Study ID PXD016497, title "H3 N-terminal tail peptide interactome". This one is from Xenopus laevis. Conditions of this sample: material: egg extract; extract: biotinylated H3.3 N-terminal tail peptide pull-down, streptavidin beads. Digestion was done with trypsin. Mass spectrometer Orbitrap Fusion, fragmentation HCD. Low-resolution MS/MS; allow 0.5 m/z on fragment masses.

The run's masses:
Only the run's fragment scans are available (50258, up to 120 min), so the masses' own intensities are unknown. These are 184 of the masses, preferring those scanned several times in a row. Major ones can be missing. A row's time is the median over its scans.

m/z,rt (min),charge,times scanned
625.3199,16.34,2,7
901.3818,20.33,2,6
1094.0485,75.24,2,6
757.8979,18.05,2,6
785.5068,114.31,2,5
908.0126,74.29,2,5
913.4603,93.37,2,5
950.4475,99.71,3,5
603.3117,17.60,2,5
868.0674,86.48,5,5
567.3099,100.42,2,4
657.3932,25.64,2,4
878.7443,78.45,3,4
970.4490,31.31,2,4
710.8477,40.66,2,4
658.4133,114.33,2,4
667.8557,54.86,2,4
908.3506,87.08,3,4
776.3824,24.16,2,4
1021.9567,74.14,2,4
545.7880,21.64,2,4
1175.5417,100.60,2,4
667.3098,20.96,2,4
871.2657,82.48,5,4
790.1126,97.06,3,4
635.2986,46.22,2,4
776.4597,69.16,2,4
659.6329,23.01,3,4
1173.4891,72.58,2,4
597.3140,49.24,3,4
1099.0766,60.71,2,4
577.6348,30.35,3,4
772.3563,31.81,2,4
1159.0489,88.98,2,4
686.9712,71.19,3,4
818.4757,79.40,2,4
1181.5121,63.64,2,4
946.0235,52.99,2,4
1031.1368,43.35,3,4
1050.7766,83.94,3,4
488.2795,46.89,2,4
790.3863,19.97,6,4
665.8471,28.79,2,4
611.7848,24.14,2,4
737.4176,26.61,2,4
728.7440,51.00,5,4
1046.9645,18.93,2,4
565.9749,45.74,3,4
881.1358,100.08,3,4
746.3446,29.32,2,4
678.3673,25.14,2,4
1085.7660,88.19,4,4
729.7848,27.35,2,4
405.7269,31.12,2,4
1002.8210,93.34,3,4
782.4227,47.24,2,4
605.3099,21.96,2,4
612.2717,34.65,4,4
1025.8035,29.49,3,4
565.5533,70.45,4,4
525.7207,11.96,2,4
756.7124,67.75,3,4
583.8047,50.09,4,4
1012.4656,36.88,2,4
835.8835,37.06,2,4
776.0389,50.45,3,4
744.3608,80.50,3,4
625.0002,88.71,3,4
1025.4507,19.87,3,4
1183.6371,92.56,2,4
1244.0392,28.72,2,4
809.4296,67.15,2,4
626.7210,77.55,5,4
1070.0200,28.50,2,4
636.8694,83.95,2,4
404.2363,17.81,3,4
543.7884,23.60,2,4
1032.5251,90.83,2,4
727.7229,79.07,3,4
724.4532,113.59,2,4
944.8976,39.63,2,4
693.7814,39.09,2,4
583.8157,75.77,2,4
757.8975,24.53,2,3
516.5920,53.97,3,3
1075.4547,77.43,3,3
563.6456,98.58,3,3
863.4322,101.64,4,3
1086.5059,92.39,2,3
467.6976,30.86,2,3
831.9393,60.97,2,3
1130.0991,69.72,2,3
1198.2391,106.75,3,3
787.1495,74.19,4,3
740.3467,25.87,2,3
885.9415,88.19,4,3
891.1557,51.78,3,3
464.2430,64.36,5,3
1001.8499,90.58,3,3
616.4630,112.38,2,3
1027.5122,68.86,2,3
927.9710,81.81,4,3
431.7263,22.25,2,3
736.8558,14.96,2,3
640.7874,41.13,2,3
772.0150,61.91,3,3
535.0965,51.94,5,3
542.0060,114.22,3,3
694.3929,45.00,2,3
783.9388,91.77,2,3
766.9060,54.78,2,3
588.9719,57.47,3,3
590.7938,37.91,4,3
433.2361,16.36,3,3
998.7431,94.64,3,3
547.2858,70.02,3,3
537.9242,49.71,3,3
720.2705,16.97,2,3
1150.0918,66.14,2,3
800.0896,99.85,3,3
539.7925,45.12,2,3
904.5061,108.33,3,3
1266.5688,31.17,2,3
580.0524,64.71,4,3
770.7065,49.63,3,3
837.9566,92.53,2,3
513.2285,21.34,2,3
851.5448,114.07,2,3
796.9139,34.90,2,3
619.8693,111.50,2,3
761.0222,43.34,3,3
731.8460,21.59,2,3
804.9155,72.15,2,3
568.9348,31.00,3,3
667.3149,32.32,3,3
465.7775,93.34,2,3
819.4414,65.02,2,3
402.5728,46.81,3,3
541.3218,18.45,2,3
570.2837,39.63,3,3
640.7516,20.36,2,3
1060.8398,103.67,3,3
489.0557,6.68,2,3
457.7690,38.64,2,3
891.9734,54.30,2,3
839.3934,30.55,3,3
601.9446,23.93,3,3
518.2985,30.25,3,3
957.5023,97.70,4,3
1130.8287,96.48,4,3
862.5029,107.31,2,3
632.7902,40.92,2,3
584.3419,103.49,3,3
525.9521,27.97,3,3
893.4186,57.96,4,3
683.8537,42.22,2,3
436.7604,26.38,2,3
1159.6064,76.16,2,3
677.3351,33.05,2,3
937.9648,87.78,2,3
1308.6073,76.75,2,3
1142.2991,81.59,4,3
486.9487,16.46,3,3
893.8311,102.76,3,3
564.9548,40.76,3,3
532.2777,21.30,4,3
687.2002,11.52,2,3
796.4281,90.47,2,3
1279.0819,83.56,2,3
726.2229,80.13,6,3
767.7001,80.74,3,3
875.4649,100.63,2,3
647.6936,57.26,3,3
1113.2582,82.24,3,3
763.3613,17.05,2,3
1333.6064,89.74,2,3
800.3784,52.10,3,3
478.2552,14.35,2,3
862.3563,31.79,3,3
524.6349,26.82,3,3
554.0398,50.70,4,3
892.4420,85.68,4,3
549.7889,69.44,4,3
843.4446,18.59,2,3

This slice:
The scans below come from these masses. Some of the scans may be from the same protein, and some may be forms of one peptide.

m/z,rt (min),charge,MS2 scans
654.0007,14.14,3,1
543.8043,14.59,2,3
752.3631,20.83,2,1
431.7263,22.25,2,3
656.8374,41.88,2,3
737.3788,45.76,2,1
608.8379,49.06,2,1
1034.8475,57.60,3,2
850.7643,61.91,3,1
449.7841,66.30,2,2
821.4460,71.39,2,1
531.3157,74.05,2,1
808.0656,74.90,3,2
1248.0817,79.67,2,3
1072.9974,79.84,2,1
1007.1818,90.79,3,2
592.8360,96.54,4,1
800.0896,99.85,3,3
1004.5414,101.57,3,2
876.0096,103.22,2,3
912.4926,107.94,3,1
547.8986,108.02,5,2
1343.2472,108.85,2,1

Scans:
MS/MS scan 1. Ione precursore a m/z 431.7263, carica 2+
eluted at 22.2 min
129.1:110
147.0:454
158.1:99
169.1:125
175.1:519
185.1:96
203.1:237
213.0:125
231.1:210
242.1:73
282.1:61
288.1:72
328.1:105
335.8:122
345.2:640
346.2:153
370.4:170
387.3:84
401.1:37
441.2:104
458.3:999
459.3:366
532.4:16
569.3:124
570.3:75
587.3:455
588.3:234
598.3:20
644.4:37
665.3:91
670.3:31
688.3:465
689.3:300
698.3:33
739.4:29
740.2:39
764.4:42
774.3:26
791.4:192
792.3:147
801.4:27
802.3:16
Peak assignments:
y1 +R 175.1
y2 +I 288.1
y3 +G 345.2
y4 +L 458.3
y5 +E 587.3
y6 +T 688.3
y7 +C 791.4
y1-17 158.1
y3-17 328.1
y4-17 441.2
y5-18 569.3
y6-18(2+) 335.8
y7-17 774.3
a2 147.0
y4+i 459.3
y5+i 588.3
Potential peptides: {"ACTELGIR": "99%"}
Protein: Pyruvate carboxylase (LOC108715122, A0A1L8GCZ4)

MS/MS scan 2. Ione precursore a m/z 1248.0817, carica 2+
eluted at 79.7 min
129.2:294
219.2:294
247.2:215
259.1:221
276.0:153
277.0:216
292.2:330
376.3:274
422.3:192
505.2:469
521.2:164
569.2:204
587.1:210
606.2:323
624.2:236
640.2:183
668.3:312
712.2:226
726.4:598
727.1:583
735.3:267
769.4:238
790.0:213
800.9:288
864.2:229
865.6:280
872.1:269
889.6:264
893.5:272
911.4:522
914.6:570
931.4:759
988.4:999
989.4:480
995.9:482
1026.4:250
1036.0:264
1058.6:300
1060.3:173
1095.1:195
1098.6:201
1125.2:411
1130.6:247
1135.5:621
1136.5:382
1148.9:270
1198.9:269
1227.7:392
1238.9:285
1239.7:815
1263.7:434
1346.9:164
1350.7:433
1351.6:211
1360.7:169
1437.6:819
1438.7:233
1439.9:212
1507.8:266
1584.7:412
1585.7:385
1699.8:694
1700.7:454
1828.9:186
Peak assignments: nothing assigned
Potential peptides: unassigned

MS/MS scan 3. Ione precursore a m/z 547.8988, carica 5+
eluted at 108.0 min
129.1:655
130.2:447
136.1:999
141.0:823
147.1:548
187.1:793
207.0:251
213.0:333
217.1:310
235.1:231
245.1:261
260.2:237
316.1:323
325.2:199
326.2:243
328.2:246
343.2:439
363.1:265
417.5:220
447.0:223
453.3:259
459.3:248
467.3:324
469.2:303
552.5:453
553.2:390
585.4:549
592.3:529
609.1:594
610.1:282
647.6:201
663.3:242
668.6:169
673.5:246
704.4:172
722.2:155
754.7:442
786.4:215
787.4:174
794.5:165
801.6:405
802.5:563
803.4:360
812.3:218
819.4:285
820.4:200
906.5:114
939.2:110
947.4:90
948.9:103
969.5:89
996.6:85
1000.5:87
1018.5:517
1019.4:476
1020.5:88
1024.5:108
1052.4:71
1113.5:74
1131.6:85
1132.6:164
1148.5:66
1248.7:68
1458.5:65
Peak assignments:
y1 +K 147.1
y2 +I 260.2
y5 +PD(+23.96)I 609.1
y13(2+) 754.7
b2 +AD 187.1
b3 +E 316.1
b6 +AYL 663.3
b10 1018.5
b11 +L 1131.6
b16(2+) 812.3
y1-18 129.1
y7-17 819.4
b10-18 1000.5
b11-18 1113.5
y10(2+) or y5-17 592.3
imm. Y 136.1
y5+i 610.1
Potential peptides: {"ADEAYLIGKGLPPVQAYLNIPDIIK with an aluminium ion in place of three protons (+23.958 Da); the site is not settled": "90%"}
Protein: Pyruvate carboxylase (LOC108715122, A0A1L8GCZ4)

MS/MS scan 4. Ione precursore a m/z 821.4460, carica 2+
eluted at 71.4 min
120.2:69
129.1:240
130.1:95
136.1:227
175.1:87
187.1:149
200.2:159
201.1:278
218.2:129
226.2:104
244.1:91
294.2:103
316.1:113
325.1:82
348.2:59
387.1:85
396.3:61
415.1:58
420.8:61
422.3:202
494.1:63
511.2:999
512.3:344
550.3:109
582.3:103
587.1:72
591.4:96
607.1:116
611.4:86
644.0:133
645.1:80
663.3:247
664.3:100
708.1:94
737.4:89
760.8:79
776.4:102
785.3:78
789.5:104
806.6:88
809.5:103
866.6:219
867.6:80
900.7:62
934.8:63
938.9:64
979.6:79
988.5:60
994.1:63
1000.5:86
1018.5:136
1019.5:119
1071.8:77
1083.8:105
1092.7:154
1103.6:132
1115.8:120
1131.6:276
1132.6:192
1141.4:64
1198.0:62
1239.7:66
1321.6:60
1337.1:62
Against scan 3, the neutral mass is about 1093.58 Da lighter. Shared peaks include scan 3's b2, b3, b6, b10 and b11.
Peak assignments:
y2 +QA 218.2
y5 +PPV 511.2
y8 +KGL 809.5
y9 +G 866.6
y10 +I 979.6
y11 +L 1092.7
b2 +AD 187.1
b3 +E 316.1
b4 +A 387.1
b5 +Y 550.3
b6 +L 663.3
b7 +I 776.4
b10 +GKG 1018.5
b11 +L 1131.6
y2-17 201.1
y4-18 396.3
b10-18 1000.5
imm. Y 136.1
y5+i 512.3
b6+i 664.3
y9+i 867.6
b11+i 1132.6
Potential peptides: {"ADEAYLIGKGLPPVQA": "99%"}
Protein: Pyruvate carboxylase (LOC108715122, A0A1L8GCZ4)

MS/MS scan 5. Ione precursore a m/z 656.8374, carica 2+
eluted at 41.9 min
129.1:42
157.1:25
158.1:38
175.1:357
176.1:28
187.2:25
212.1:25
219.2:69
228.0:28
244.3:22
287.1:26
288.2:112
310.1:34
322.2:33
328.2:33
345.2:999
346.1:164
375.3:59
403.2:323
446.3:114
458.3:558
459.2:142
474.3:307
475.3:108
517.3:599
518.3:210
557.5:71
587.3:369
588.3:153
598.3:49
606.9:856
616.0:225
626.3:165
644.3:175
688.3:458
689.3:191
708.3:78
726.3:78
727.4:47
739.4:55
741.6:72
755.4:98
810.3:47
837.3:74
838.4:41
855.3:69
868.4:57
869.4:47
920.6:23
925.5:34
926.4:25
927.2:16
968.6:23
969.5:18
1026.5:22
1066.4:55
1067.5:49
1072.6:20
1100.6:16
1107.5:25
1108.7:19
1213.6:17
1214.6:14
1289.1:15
Against scan 1, this peptide measures about 450.22 Da heavier. Shared peaks include that scan's y1, y2, y3, y4, y5 and y6.
Peak assignments:
y1 +R 175.1
y2 +I 288.2
y3 +G 345.2
y4 +L 458.3
y5 +E 587.3
y6 +T 688.3
y9 +RAC(+47.98) 1066.4
y10 +F 1213.6
b3 +VFR 403.2
b4 +A 474.3
b6 +C(+47.98)T 726.3
b7 +E 855.3
y1-18 157.1
y1-17 158.1
y3-17 328.2
y10-18(2+) 598.3
b6-18 708.3
b7-18 837.3
a2 219.2
a3 375.3
a4 446.3
y4+i 459.2
b4+i 475.3
y5+i 588.3
y6+i 689.3
b6+i 727.4
y10+i 1214.6
Potential peptides: {"VFRAC(+47.98)TELGIR": "90%"}
Protein: Pyruvate carboxylase (LOC108715122, A0A1L8GCZ4)

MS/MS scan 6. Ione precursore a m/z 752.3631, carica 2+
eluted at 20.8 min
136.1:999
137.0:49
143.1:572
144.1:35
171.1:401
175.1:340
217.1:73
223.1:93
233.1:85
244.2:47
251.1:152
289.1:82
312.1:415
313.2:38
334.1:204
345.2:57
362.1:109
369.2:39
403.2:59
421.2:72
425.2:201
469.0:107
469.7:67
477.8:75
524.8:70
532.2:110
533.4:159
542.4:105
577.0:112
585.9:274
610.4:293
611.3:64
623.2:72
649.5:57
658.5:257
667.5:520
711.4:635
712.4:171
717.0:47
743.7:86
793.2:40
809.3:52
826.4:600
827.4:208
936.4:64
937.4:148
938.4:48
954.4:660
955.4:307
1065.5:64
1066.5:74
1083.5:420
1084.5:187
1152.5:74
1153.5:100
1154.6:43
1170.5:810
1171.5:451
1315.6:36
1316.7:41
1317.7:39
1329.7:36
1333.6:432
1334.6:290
Peak assignments:
y1 +R 175.1
y2 +H 312.1
y3 +I 425.2
y5 +GQ 610.4
y6 +T 711.4
y7 +D 826.4
y8 +Q 954.4
y8(2+) 477.8
y9 +E 1083.5
y9(2+) 542.4
y10 +S 1170.5
y10(2+) 585.9
y11 +Y 1333.6
y11(2+) 667.5
y12(2+) +V 717.0
b2 +AV 171.1
b3 +Y 334.1
b4 +S 421.2
b7 +EQD 793.2
b12 1329.7
y7-17 809.3
y8-18 936.4
y8-17 937.4
y8-18(2+) 469.0
y9-18 1065.5
y9-17 1066.5
y9-18(2+) 533.4
y10-18 1152.5
y10-17 1153.5
y11-18 1315.6
y11-17 1316.7
y11-18(2+) 658.5
b4-18 403.2
b5-18 532.2
a2 143.1
imm. Y 136.1
y5+i 611.3
y6+i 712.4
y7+i 827.4
y8-17+i 938.4
y8+i 955.4
y9+i 1084.5
y10-17+i 1154.6
y10+i 1171.5
y11-17+i 1317.7
y11+i 1334.6
Potential peptides: {"AVYSEQDTGQIHR": "99%"}
Protein: Pyruvate carboxylase (LOC108715122, A0A1L8GCZ4)

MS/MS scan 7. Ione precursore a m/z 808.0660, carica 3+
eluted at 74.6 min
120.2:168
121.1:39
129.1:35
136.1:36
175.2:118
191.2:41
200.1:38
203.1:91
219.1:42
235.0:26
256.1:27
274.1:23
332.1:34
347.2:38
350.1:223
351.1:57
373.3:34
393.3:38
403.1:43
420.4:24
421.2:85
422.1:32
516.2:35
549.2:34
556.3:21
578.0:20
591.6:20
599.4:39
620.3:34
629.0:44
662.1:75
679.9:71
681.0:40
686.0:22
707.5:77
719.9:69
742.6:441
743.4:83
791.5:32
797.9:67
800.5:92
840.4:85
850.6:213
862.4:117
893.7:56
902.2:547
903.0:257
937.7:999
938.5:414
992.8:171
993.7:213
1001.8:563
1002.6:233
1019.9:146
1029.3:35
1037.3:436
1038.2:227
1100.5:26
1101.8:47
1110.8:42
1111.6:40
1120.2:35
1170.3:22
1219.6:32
Peak assignments:
y1 +R 175.2
y2 +V 274.1
y3 +V 373.3
y5 +PE 599.4
y8 +GPS 840.4
y10 +FI 1100.5
y11(2+) +R 629.0
y14(2+) +AGV 742.6
y16(2+) +TD 850.6
y17(2+) +C 902.2
y18(2+) +A 937.7
y19(2+) +Q 1001.8
y20(2+) +A 1037.3
y21(2+) +F 1110.8
b2 +SD 203.1
b3 +F 350.1
b4 +A 421.2
b5 +Q 549.2
b3-18 332.1
b4-18 403.1
y19-18(2+) or y19-17(2+) 992.8
imm. F 120.2
b3+i 351.1
b4+i 422.1
Potential peptides: {"SDFAQACTDAGVRFIGPSPEVVR": "99%"}
Protein: Pyruvate carboxylase (LOC108715122, A0A1L8GCZ4)

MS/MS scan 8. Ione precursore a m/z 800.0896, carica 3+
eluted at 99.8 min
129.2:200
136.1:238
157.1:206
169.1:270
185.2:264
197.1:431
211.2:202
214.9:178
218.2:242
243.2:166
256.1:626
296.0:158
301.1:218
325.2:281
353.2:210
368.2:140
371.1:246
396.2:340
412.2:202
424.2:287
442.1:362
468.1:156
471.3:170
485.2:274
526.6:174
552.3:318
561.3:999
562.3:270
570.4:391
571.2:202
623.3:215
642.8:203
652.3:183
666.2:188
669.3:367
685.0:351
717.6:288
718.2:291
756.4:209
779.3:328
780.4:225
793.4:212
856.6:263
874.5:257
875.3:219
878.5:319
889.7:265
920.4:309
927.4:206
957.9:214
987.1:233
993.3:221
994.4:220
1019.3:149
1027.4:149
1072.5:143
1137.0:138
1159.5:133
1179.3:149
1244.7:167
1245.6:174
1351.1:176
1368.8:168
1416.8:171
Peak assignments:
y2 +AK 218.2
y5 +LTE 561.3
y9 993.3
y11 +DA 1179.3
y14(2+) +PGT 718.2
y22(2+) 1072.5
b2 +AI 185.2
b3 +A 256.1
b5 +VS 442.1
b7 +AG 570.4
y17-18(2+) 856.6
b5-18 424.2
b7-18 552.3
a2 157.1
a6 485.2
b8 or y13(2+) 669.3
y5+i 562.3
Potential peptides: {"AIAVSAGVPVVPGTDAPISC(+31.99)LTEAK": "35%"}
Protein: a variant or close relative of Pyruvate carboxylase (LOC108715122, A0A1L8GCZ4), if the peptide is right

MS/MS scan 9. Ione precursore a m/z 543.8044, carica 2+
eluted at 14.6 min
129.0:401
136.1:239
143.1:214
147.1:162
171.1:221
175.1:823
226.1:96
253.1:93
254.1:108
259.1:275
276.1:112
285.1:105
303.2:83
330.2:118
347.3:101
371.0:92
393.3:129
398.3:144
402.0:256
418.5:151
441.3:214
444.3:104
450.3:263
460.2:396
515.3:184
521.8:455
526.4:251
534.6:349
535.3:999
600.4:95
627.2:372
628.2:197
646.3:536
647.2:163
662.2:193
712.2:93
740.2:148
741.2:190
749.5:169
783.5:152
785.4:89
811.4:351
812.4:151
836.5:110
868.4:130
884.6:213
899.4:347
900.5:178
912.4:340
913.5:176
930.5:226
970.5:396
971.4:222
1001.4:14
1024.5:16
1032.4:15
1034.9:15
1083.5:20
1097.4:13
Peak assignments:
y1 +R 175.1
y2 +T 276.1
y3 +A 347.3
y4 +I 460.2
y6 +GE 646.3
b2 +VA 171.1
b3 +N 285.1
b4 +R 441.3
b6 +GE 627.2
b8 +IA 811.4
b9 +T 912.4
y2-17 259.1
y3-17 330.2
y7-17 785.4
y8-17 899.4
y9-17 970.5
a2 143.1
a8 783.5
prec-18(2+) 534.6
b6+i 628.2
y6+i 647.2
b8+i 812.4
y8-17+i 900.5
b9+i 913.5
y9-17+i 971.4
Potential peptides: {"VANRGEIATR": "99%"}
Protein: Pyruvate carboxylase (LOC108715122, A0A1L8GCZ4)

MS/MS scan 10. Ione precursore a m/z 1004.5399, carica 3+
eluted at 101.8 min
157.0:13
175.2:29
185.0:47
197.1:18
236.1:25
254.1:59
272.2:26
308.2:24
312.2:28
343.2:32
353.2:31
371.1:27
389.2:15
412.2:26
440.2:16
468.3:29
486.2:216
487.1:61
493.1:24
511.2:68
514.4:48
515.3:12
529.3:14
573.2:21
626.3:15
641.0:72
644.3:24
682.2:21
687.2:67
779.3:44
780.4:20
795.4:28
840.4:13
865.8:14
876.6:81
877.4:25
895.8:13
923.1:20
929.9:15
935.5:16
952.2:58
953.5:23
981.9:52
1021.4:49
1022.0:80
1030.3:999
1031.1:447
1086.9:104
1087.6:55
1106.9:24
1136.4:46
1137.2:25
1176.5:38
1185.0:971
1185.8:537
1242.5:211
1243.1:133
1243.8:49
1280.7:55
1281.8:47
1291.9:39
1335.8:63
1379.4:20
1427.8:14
Peak assignments:
y1 +R 175.2
y4 +ILL 514.4
y11 1280.7
y11(2+) 641.0
y15(2+) 876.6
y18(2+) +PPI 1030.3
y19(2+) +I 1086.9
y20(2+) +V 1136.4
y21(2+) +P 1185.0
y22(2+) +D 1242.5
y23(2+) +V 1291.9
b4 343.2
b6 +SV 529.3
b7 +D 644.3
b9 +PV 840.4
b10 +I 953.5
b5-18 412.2
b6-18 511.2
y4+i 515.3
y11+i 1281.8
Potential peptides: {"ASPSSVDPVIPPIPMNEPPPGFRDILLR": "99%"}
Protein: a variant or close relative of Pyruvate carboxylase (LOC108715122, A0A1L8GCZ4)

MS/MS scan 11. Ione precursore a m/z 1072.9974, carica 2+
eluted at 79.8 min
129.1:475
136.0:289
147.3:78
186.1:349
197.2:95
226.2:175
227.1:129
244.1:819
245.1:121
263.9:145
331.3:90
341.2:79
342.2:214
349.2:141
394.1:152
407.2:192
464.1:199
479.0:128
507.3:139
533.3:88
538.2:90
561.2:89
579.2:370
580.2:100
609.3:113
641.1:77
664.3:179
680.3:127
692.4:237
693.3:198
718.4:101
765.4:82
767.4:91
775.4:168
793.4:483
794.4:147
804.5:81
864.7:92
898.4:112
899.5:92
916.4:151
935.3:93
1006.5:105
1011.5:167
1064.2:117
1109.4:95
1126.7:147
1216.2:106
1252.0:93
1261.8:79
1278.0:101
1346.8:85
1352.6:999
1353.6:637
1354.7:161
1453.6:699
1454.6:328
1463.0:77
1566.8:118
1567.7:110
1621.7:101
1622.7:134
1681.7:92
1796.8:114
Peak assignments:
y1 +K 147.3
y2 +P 244.1
y3 +Y 407.2
y4 +M 538.2
y5 +A 609.3
y6 +A 680.3
y7 +S 767.4
y8 +M 898.4
y9 +I 1011.5
y12 +PED 1352.6
y13 +T 1453.6
y14 +I 1566.8
y15 +D 1681.7
y16 +D 1796.8
b2 +GK 186.1
b3 +Y 349.2
b4 +D 464.1
b5 +D 579.2
b6 +I 692.4
b7 +T 793.4
b15(2+) 804.5
y1-18 129.1
y2-18 226.2
y10-17 1109.4
y13-18(2+) 718.4
b3-18 331.3
b5-18 561.2
b7-18 775.4
a6 664.3
a7 765.4
prec-18(2+) 1064.2
imm. Y 136.0
b5+i 580.2
b7+i 794.4
y12+i 1353.6
y13+i 1454.6
y14+i 1567.7
Potential peptides: {"GKYDDITPEDIMSAAMYPK": "99%"}
Protein: a variant or close relative of Pyruvate carboxylase (LOC108715122, A0A1L8GCZ4)

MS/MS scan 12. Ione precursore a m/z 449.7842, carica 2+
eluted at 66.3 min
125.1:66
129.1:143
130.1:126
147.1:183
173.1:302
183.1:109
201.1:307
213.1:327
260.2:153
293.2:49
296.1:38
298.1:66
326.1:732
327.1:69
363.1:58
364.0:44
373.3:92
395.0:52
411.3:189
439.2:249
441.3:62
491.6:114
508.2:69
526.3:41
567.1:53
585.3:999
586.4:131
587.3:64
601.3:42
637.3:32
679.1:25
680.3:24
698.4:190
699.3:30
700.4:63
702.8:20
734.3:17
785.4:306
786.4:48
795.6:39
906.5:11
Peak assignments:
y1 +K 147.1
y2 +I 260.2
y3 +I 373.3
y5 +PD 585.3
y5(2+) 293.2
y6 +I 698.4
y7 +S 785.4
b2 +LS 201.1
b4 +IP 411.3
b5 +D 526.3
y1-18 129.1
b2-18 183.1
b3-18 296.1
b5-18 508.2
a2 173.1
y5+i 586.4
y6+i 699.3
y7+i 786.4
Potential peptides: {"LSIPDIIK": "99%"}
Protein: a variant or close relative of Pyruvate carboxylase (LOC108715122, A0A1L8GCZ4)

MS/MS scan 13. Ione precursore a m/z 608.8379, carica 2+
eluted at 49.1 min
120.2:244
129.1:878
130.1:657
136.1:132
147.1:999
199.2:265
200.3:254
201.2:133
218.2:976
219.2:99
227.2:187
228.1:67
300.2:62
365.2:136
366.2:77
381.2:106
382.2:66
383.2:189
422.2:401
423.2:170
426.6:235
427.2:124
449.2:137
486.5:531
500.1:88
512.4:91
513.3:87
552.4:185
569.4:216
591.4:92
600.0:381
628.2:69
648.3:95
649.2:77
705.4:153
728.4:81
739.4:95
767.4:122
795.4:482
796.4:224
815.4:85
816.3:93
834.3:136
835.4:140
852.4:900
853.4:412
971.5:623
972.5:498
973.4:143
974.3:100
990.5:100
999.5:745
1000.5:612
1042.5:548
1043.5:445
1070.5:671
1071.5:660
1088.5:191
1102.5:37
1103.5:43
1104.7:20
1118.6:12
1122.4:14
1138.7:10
Peak assignments:
y1 +K 147.1
y2 +A 218.2
y4 +GF 422.2
y6 +PE 648.3
y7 +G 705.4
y8 +E 834.3
y9 +R 990.5
y10 +L 1103.5
b2 +LL 227.2
b3 +R 383.2
b4 +E 512.4
b5 +G 569.4
b7 +PE 795.4
b8 +G 852.4
b9 +F 999.5
b10 +A 1070.5
y1-18 129.1
b8-17 835.4
a2 199.2
a7 767.4
y3 or b3-18 365.2
prec-18(2+) 600.0
imm. F 120.2
b7+i 796.4
b8+i 853.4
Potential peptides: {"LLREGPEGFAK": "99%"}
Protein: a variant or close relative of Pyruvate carboxylase (LOC108715122, A0A1L8GCZ4)

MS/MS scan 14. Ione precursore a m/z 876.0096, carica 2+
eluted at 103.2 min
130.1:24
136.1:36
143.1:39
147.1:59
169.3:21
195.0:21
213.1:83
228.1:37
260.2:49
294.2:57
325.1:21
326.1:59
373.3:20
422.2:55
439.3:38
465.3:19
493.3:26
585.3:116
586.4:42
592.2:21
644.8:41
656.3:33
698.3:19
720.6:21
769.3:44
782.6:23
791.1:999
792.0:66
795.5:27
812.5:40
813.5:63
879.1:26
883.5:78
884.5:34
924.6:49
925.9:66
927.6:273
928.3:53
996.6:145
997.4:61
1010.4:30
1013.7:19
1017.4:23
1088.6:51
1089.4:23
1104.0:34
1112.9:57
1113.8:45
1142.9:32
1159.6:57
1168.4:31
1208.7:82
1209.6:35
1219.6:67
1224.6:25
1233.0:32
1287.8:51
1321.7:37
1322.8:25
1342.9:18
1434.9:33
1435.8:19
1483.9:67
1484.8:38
Peak assignments:
y1 +K 147.1
y2 +I 260.2
y3 +I 373.3
y5 +PD 585.3
y6 +I 698.3
y7 +N 812.5
y9 +YL 1088.6
y10 +A 1159.6
y11 +Q 1287.8
y13 +PV 1483.9
y14(2+) +P 791.1
b6 592.2
y1-17 130.1
y7-17 795.5
a2 143.1
imm. Y 136.1
y5+i 586.4
y9+i 1089.4
y13+i 1484.8
Potential peptides: {"GLPPVQAYLNIPDIIK": "99%"}
Protein: Pyruvate carboxylase (LOC108715122, A0A1L8GCZ4)

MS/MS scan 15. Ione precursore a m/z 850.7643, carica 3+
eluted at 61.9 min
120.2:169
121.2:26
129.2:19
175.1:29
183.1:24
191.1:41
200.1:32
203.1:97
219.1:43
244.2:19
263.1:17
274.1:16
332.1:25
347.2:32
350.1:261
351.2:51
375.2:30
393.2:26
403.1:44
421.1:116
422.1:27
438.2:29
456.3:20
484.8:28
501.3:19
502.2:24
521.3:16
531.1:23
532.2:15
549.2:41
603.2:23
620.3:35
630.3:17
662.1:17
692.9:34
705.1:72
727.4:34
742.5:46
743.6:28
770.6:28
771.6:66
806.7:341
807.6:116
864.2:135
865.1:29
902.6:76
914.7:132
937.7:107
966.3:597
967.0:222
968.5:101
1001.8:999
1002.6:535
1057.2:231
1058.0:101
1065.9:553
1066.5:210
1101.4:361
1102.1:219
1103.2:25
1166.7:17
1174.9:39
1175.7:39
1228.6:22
Compared with scan 7, the neutral mass is about 128.09 Da heavier. Shared peaks include scan 7's b2, b3, b4 and b5. Moved by the same mass, divided by the ion's charge: that scan's y3 to 501.3 (y4 here), y5 to 727.4 (y6 here), y8 to 968.5 (y9 here), y10 to 1228.6 (y11 here), y11(2+) to 692.9 (y12(2+) here).
Peak assignments:
y4 501.3
y5 +E 630.3
y6 +P 727.4
y9 +GPS 968.5
y9(2+) 484.8
y11 +FI 1228.6
y12(2+) +R 692.9
y13(2+) +V 742.5
y15(2+) +AG 806.7
y16(2+) +D 864.2
y17(2+) +T 914.7
y18(2+) +C 966.3
y19(2+) +A 1001.8
y20(2+) +Q 1065.9
y21(2+) +A 1101.4
y22(2+) +F 1174.9
b2 +SD 203.1
b3 +F 350.1
b4 +A 421.1
b5 +Q 549.2
b6 +A 620.3
b3-18 332.1
b4-18 403.1
b5-18 531.1
b6-17 603.2
a2 175.1
a4 393.2
b21-17(2+) or b21-18(2+) 1066.5
imm. F 120.2
b3+i 351.2
b4+i 422.1
Potential peptides: {"SDFAQACTDAGVRFIGPSPEVVRK": "99%"}
Protein: Pyruvate carboxylase (LOC108715122, A0A1L8GCZ4)

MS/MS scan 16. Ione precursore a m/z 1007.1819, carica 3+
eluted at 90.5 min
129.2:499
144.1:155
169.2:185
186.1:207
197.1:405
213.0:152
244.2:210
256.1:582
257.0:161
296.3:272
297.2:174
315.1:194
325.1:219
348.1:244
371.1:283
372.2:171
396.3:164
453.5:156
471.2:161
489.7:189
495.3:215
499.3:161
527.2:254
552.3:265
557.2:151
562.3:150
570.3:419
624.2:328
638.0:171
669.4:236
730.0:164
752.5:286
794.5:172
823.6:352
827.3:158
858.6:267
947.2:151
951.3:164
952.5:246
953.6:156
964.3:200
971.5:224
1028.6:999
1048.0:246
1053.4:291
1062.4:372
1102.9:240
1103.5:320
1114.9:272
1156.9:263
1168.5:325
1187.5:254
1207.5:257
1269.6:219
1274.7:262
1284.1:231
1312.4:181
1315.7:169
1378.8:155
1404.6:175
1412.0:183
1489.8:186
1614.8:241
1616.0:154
Peak assignments:
y3 +SNK 348.1
y5 +EF 624.2
y7 +AK 823.6
y8 +E 952.5
y9 +T 1053.4
y9(2+) 527.2
y12 +SC(+47.98)L 1404.6
y14 +PI 1614.8
y17(2+) +TDA 951.3
y19(2+) +PG 1028.6
b3 +AIA 256.1
b7 570.3
b8 +V 669.4
y1-18 129.2
b7-18 552.3
y4 or b6-18 495.3
y8+i 953.6
Potential peptides: {"AIAVSAGVPVVPGTDAPISC(+47.98)LTEAKEFSNK": "35%"}
Protein: a variant or close relative of Pyruvate carboxylase (LOC108715122, A0A1L8GCZ4), if the peptide is right

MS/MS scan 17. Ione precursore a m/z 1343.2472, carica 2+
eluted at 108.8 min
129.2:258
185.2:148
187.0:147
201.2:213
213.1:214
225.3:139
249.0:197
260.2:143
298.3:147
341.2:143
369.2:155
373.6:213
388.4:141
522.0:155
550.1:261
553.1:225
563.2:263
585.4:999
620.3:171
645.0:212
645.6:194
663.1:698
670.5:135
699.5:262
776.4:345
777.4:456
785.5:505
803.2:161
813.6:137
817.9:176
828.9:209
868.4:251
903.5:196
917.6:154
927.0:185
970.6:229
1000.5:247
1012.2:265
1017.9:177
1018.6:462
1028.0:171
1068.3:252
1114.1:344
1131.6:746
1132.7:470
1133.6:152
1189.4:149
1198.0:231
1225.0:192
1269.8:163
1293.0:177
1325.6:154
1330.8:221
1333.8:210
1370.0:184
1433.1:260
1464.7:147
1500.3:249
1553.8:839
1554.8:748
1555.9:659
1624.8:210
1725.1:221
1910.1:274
Against scan 4, this peptide measures about 1043.60 Da heavier. Recurring here: that scan's b2, b5, b7, b10 and b11. Moved by the same mass: scan 4's y9 to 1910.1 (y18 here).
Peak assignments:
y2 +IK 260.2
y5 +PDI 585.4
y7 +SI 785.5
y10 +AYL 1132.7
y16 1725.1
y17(2+) +K 927.0
y18 +G 1910.1
y19(2+) +I 1012.2
b2 +AD 187.0
b5 +EAY 550.1
b7 +LI 776.4
b10 +GKG 1018.6
b11 +L 1131.6
b13 +PP 1325.6
b15 +VQ(+0.98) 1553.8
b15(2+) 777.4
b16 +A 1624.8
y1-18 129.2
b4-18 369.2
b10-18 1000.5
b6 or b13(2+) 663.1
y10+i 1133.6
Potential peptides: {"ADEAYLIGKGLPPVQ(+0.98)AYLSIPDIIK": "95%"}
Protein: a variant or close relative of Pyruvate carboxylase (LOC108715122, A0A1L8GCZ4)

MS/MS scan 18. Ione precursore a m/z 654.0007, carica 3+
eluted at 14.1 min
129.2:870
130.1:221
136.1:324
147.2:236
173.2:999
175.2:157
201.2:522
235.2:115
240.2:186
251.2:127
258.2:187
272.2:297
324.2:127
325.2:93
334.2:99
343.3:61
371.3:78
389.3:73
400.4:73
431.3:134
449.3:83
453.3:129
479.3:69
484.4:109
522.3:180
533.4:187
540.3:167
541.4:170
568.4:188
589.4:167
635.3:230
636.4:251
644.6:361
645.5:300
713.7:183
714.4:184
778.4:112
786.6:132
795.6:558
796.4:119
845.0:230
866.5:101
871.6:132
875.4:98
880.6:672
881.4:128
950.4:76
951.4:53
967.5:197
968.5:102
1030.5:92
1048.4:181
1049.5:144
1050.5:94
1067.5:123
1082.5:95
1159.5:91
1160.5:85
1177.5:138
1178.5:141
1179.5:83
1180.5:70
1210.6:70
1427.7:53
Peak assignments:
y1 +K 147.2
y3 +RQ 431.3
y4 +H 568.4
y7 +GQI 866.5
y8 +T 967.5
y8(2+) 484.4
y9 +D 1082.5
y10 +Q 1210.6
y12(2+) +SE 713.7
y13(2+) +Y 795.6
y14(2+) +V 845.0
y15(2+) +A 880.6
b2 +TV 201.2
b3 +A 272.2
b4 +V 371.3
y1-18 129.2
y2-17 258.2
y13-18(2+) 786.6
y15-18(2+) 871.6
a2 173.2
a4 343.3
imm. Y 136.1
y8+i 968.5
Potential peptides: {"TVAVYSEQDTGQIHRQK": "99%"}
Protein: Pyruvate carboxylase (LOC108715122, A0A1L8GCZ4)

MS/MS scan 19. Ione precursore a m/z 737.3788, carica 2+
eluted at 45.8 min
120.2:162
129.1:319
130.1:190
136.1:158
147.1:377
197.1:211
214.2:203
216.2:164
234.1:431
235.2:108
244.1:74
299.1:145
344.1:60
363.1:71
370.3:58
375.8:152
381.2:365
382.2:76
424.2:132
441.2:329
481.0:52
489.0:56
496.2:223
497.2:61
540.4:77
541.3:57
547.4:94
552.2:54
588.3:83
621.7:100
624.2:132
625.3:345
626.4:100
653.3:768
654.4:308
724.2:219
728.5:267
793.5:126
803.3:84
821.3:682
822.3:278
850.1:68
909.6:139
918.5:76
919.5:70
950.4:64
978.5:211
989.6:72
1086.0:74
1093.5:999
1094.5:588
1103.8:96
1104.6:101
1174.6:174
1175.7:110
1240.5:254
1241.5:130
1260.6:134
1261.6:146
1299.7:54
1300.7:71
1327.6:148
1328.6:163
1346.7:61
Peak assignments:
y1 +K 147.1
y2 +S 234.1
y3 +F 381.2
y4 +D 496.2
y6 +PM 724.2
y7 +P 821.3
y12 1260.6
b2 +GR 214.2
b6 540.4
b7 +L 653.3
b8(2+) +P 375.8
b9(2+) +P 424.2
b10 +M 978.5
b11 +D 1093.5
b11(2+) 547.4
b12 +F 1240.5
b13 +S 1327.6
y1-18 129.1
y3-18 363.1
y7-18 803.3
y12-18(2+) 621.7
b2-17 197.1
a10 950.4
a13 1299.7
prec-18(2+) 728.5
imm. F 120.2
y3+i 382.2
y4+i 497.2
b7+i 654.4
y7+i 822.3
b11+i 1094.5
b12+i 1241.5
Potential peptides: {"GRPGATLPPMDFSK": "99%"}
Protein: a variant or close relative of Pyruvate carboxylase (LOC108715122, A0A1L8GCZ4)

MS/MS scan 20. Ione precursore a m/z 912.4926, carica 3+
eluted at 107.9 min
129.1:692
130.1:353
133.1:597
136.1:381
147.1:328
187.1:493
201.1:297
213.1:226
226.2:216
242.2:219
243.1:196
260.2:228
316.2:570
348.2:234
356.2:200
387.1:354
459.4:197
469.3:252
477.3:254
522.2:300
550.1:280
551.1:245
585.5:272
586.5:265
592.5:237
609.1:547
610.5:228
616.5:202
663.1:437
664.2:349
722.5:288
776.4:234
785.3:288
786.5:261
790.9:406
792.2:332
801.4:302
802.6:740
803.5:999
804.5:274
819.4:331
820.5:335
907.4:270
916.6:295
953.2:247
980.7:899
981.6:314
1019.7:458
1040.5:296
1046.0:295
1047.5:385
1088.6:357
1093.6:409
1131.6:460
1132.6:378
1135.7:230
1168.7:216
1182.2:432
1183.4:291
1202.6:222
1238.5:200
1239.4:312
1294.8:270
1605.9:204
Same neutral mass as scan 3, at another charge and at about the same time. Shared peaks include that scan's b2, b3, b11, y1 and y2.
Peak assignments:
y1 +K 147.1
y2 +I 260.2
y6 722.5
y10(2+) 592.5
y18(2+) 980.7
y20(2+) +LI 1093.6
b2 +AD 187.1
b3 +E 316.2
b4 +A 387.1
b7 +YLI 776.4
b11 1131.6
b22(2+) 1182.2
y1-18 129.1
y2-18 242.2
y7-17 819.4
b16-18 1605.9
imm. Y 136.1
b11+i 1132.6
Potential peptides: {"ADEAYLIGKGLPPVQAYLNIPDIIK + an aluminium ion in place of three protons (+23.958 Da) (site open)": "90%"}
Protein: Pyruvate carboxylase (LOC108715122, A0A1L8GCZ4)

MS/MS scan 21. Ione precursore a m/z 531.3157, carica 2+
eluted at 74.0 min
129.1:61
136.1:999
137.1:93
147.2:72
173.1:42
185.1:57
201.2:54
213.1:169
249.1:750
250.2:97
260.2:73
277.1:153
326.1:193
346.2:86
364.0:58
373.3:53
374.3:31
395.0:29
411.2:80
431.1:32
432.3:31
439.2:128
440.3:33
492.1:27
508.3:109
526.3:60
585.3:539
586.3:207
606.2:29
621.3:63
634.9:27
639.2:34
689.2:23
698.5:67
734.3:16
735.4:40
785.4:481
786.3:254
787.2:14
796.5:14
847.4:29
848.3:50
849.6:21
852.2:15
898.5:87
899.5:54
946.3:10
Against scan 12, the neutral mass is about 163.06 Da heavier. The peaks in common include that scan's y1, y2, y3, y5, y6 and y7. Moved by the same mass: scan 12's b2 to 364.0 (b3 here), b5 to 689.2 (b6 here).
Peak assignments:
y1 +K 147.2
y2 +I 260.2
y3 +I 373.3
y5 +PD 585.3
y6 +I 698.5
y7 +S 785.4
y8 +L 898.5
b2 +YL 277.1
b3 +S 364.0
b6 +IPD 689.2
y1-18 129.1
b3-18 346.2
a2 249.1
y5+i 586.3
y7+i 786.3
y8+i 899.5
Potential peptides: {"YLSIPDIIK": "99%"}
Protein: a variant or close relative of Pyruvate carboxylase (LOC108715122, A0A1L8GCZ4)

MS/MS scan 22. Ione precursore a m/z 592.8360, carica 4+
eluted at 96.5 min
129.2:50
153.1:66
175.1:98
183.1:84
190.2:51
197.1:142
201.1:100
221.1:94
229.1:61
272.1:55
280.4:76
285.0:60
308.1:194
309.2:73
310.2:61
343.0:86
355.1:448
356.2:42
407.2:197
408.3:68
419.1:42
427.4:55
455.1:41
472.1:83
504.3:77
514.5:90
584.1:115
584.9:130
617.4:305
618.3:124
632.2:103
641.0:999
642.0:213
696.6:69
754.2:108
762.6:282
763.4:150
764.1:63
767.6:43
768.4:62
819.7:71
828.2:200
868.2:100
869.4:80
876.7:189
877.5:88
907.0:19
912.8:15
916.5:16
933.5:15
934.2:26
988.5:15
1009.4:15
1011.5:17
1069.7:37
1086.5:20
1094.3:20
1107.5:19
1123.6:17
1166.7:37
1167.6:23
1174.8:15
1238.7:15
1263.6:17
Relative to scan 10, this peptide measures about 643.28 Da lighter. Recurring here: that scan's y1, y4, y11(2+) and y15(2+). Moved by the same mass: scan 10's b9 to 197.1 (b2 here).
Peak assignments:
y1 +R 175.1
y3(2+) +LL 201.1
y4 +I 514.5
y11(2+) 641.0
y13(2+) +NE 762.6
y14(2+) +M 828.2
y15(2+) +P 876.7
b2 +PV 197.1
b4 +IP 407.2
b5 +P 504.3
b6 +I 617.4
y6-18 767.6
y9-17 1069.7
y10-17 1166.7
b4+i 408.3
b6+i 618.3
Potential peptides: {"PVIPPIPMNEPPPGFRDILLR": "99%"}
Protein: a variant or close relative of Pyruvate carboxylase (LOC108715122, A0A1L8GCZ4)

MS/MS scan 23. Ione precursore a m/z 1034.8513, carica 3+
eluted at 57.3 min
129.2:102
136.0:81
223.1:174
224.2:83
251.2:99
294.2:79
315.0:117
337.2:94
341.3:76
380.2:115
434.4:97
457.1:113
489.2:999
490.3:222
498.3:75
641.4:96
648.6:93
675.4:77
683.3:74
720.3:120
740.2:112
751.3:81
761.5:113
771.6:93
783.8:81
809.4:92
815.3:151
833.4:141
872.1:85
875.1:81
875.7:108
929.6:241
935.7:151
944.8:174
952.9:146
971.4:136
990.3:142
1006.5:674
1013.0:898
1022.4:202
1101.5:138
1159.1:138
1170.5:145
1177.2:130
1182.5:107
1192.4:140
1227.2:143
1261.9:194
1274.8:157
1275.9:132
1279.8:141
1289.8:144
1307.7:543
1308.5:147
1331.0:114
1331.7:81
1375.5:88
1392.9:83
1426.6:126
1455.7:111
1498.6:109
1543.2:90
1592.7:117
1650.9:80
Peak assignments:
y4 489.2
y20(2+) 1192.4
y24(2+) 1426.6
b2 +HI 251.2
b3 +E 380.2
b6 +VQI 720.3
b14(2+) 783.8
b20(2+) 1182.5
b22(2+) +DC(+31.99) 1307.7
y8-18 1006.5
y9-17 1170.5
b25-18(2+) 1455.7
a2 223.1
b7 or b15(2+) 833.4
y14(2+) or y22(3+) 875.7
imm. Y 136.0
y4+i 490.3
Potential peptides: {"HIEVQILGDKYGNVVHLYERDC(+31.99)SVQR": "35%"}
Protein: a variant or close relative of Pyruvate carboxylase (LOC108715122, A0A1L8GCZ4), if the peptide is right

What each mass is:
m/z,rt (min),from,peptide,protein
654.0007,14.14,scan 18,TVAVYSEQDTGQIHRQK,Pyruvate carboxylase (A0A1L8GCZ4)
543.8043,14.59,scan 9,VANRGEIATR,Pyruvate carboxylase (A0A1L8GCZ4)
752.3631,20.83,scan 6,AVYSEQDTGQIHR,Pyruvate carboxylase (A0A1L8GCZ4)
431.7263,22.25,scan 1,ACTELGIR,Pyruvate carboxylase (A0A1L8GCZ4)
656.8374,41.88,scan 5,VFRAC(+47.98)TELGIR,Pyruvate carboxylase (A0A1L8GCZ4)
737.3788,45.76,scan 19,GRPGATLPPMDFSK,a variant or close relative of Pyruvate carboxylase (A0A1L8GCZ4)
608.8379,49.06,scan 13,LLREGPEGFAK,a variant or close relative of Pyruvate carboxylase (A0A1L8GCZ4)
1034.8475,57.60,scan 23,HIEVQILGDKYGNVVHLYERDC(+31.99)SVQR (only a guess),"a variant or close relative of Pyruvate carboxylase (A0A1L8GCZ4), if the peptide is right"
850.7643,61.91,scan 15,SDFAQACTDAGVRFIGPSPEVVRK,Pyruvate carboxylase (A0A1L8GCZ4)
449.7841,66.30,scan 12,LSIPDIIK,a variant or close relative of Pyruvate carboxylase (A0A1L8GCZ4)
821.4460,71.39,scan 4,ADEAYLIGKGLPPVQA,Pyruvate carboxylase (A0A1L8GCZ4)
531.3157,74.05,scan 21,YLSIPDIIK,a variant or close relative of Pyruvate carboxylase (A0A1L8GCZ4)
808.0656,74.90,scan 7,SDFAQACTDAGVRFIGPSPEVVR,Pyruvate carboxylase (A0A1L8GCZ4)
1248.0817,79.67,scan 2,unknown,-
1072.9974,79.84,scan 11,GKYDDITPEDIMSAAMYPK,a variant or close relative of Pyruvate carboxylase (A0A1L8GCZ4)
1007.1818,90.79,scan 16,AIAVSAGVPVVPGTDAPISC(+47.98)LTEAKEFSNK (only a guess),"a variant or close relative of Pyruvate carboxylase (A0A1L8GCZ4), if the peptide is right"
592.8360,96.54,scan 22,PVIPPIPMNEPPPGFRDILLR,a variant or close relative of Pyruvate carboxylase (A0A1L8GCZ4)
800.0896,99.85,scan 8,AIAVSAGVPVVPGTDAPISC(+31.99)LTEAK (only a guess),"a variant or close relative of Pyruvate carboxylase (A0A1L8GCZ4), if the peptide is right"
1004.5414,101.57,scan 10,ASPSSVDPVIPPIPMNEPPPGFRDILLR,a variant or close relative of Pyruvate carboxylase (A0A1L8GCZ4)
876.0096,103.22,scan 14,GLPPVQAYLNIPDIIK,Pyruvate carboxylase (A0A1L8GCZ4)
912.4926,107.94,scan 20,ADEAYLIGKGLPPVQAYLNIPDIIK with an aluminium ion in place of three protons (+23.958 Da); the site is not settled,Pyruvate carboxylase (A0A1L8GCZ4)
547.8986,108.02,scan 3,ADEAYLIGKGLPPVQAYLNIPDIIK + an aluminium ion in place of three protons (+23.958 Da) (site open),Pyruvate carboxylase (A0A1L8GCZ4)
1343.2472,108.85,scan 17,ADEAYLIGKGLPPVQ(+0.98)AYLSIPDIIK,a variant or close relative of Pyruvate carboxylase (A0A1L8GCZ4)

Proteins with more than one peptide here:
- Scans 1, 3, 4, 5, 6, 7, 9, 10, 11, 12, 13, 14, 15, 17, 18, 19, 20, 21 and 22: 18 peptides of Pyruvate carboxylase (LOC108715122, A0A1L8GCZ4) or of its close relatives. Scans 8, 16 and 23 may belong here too.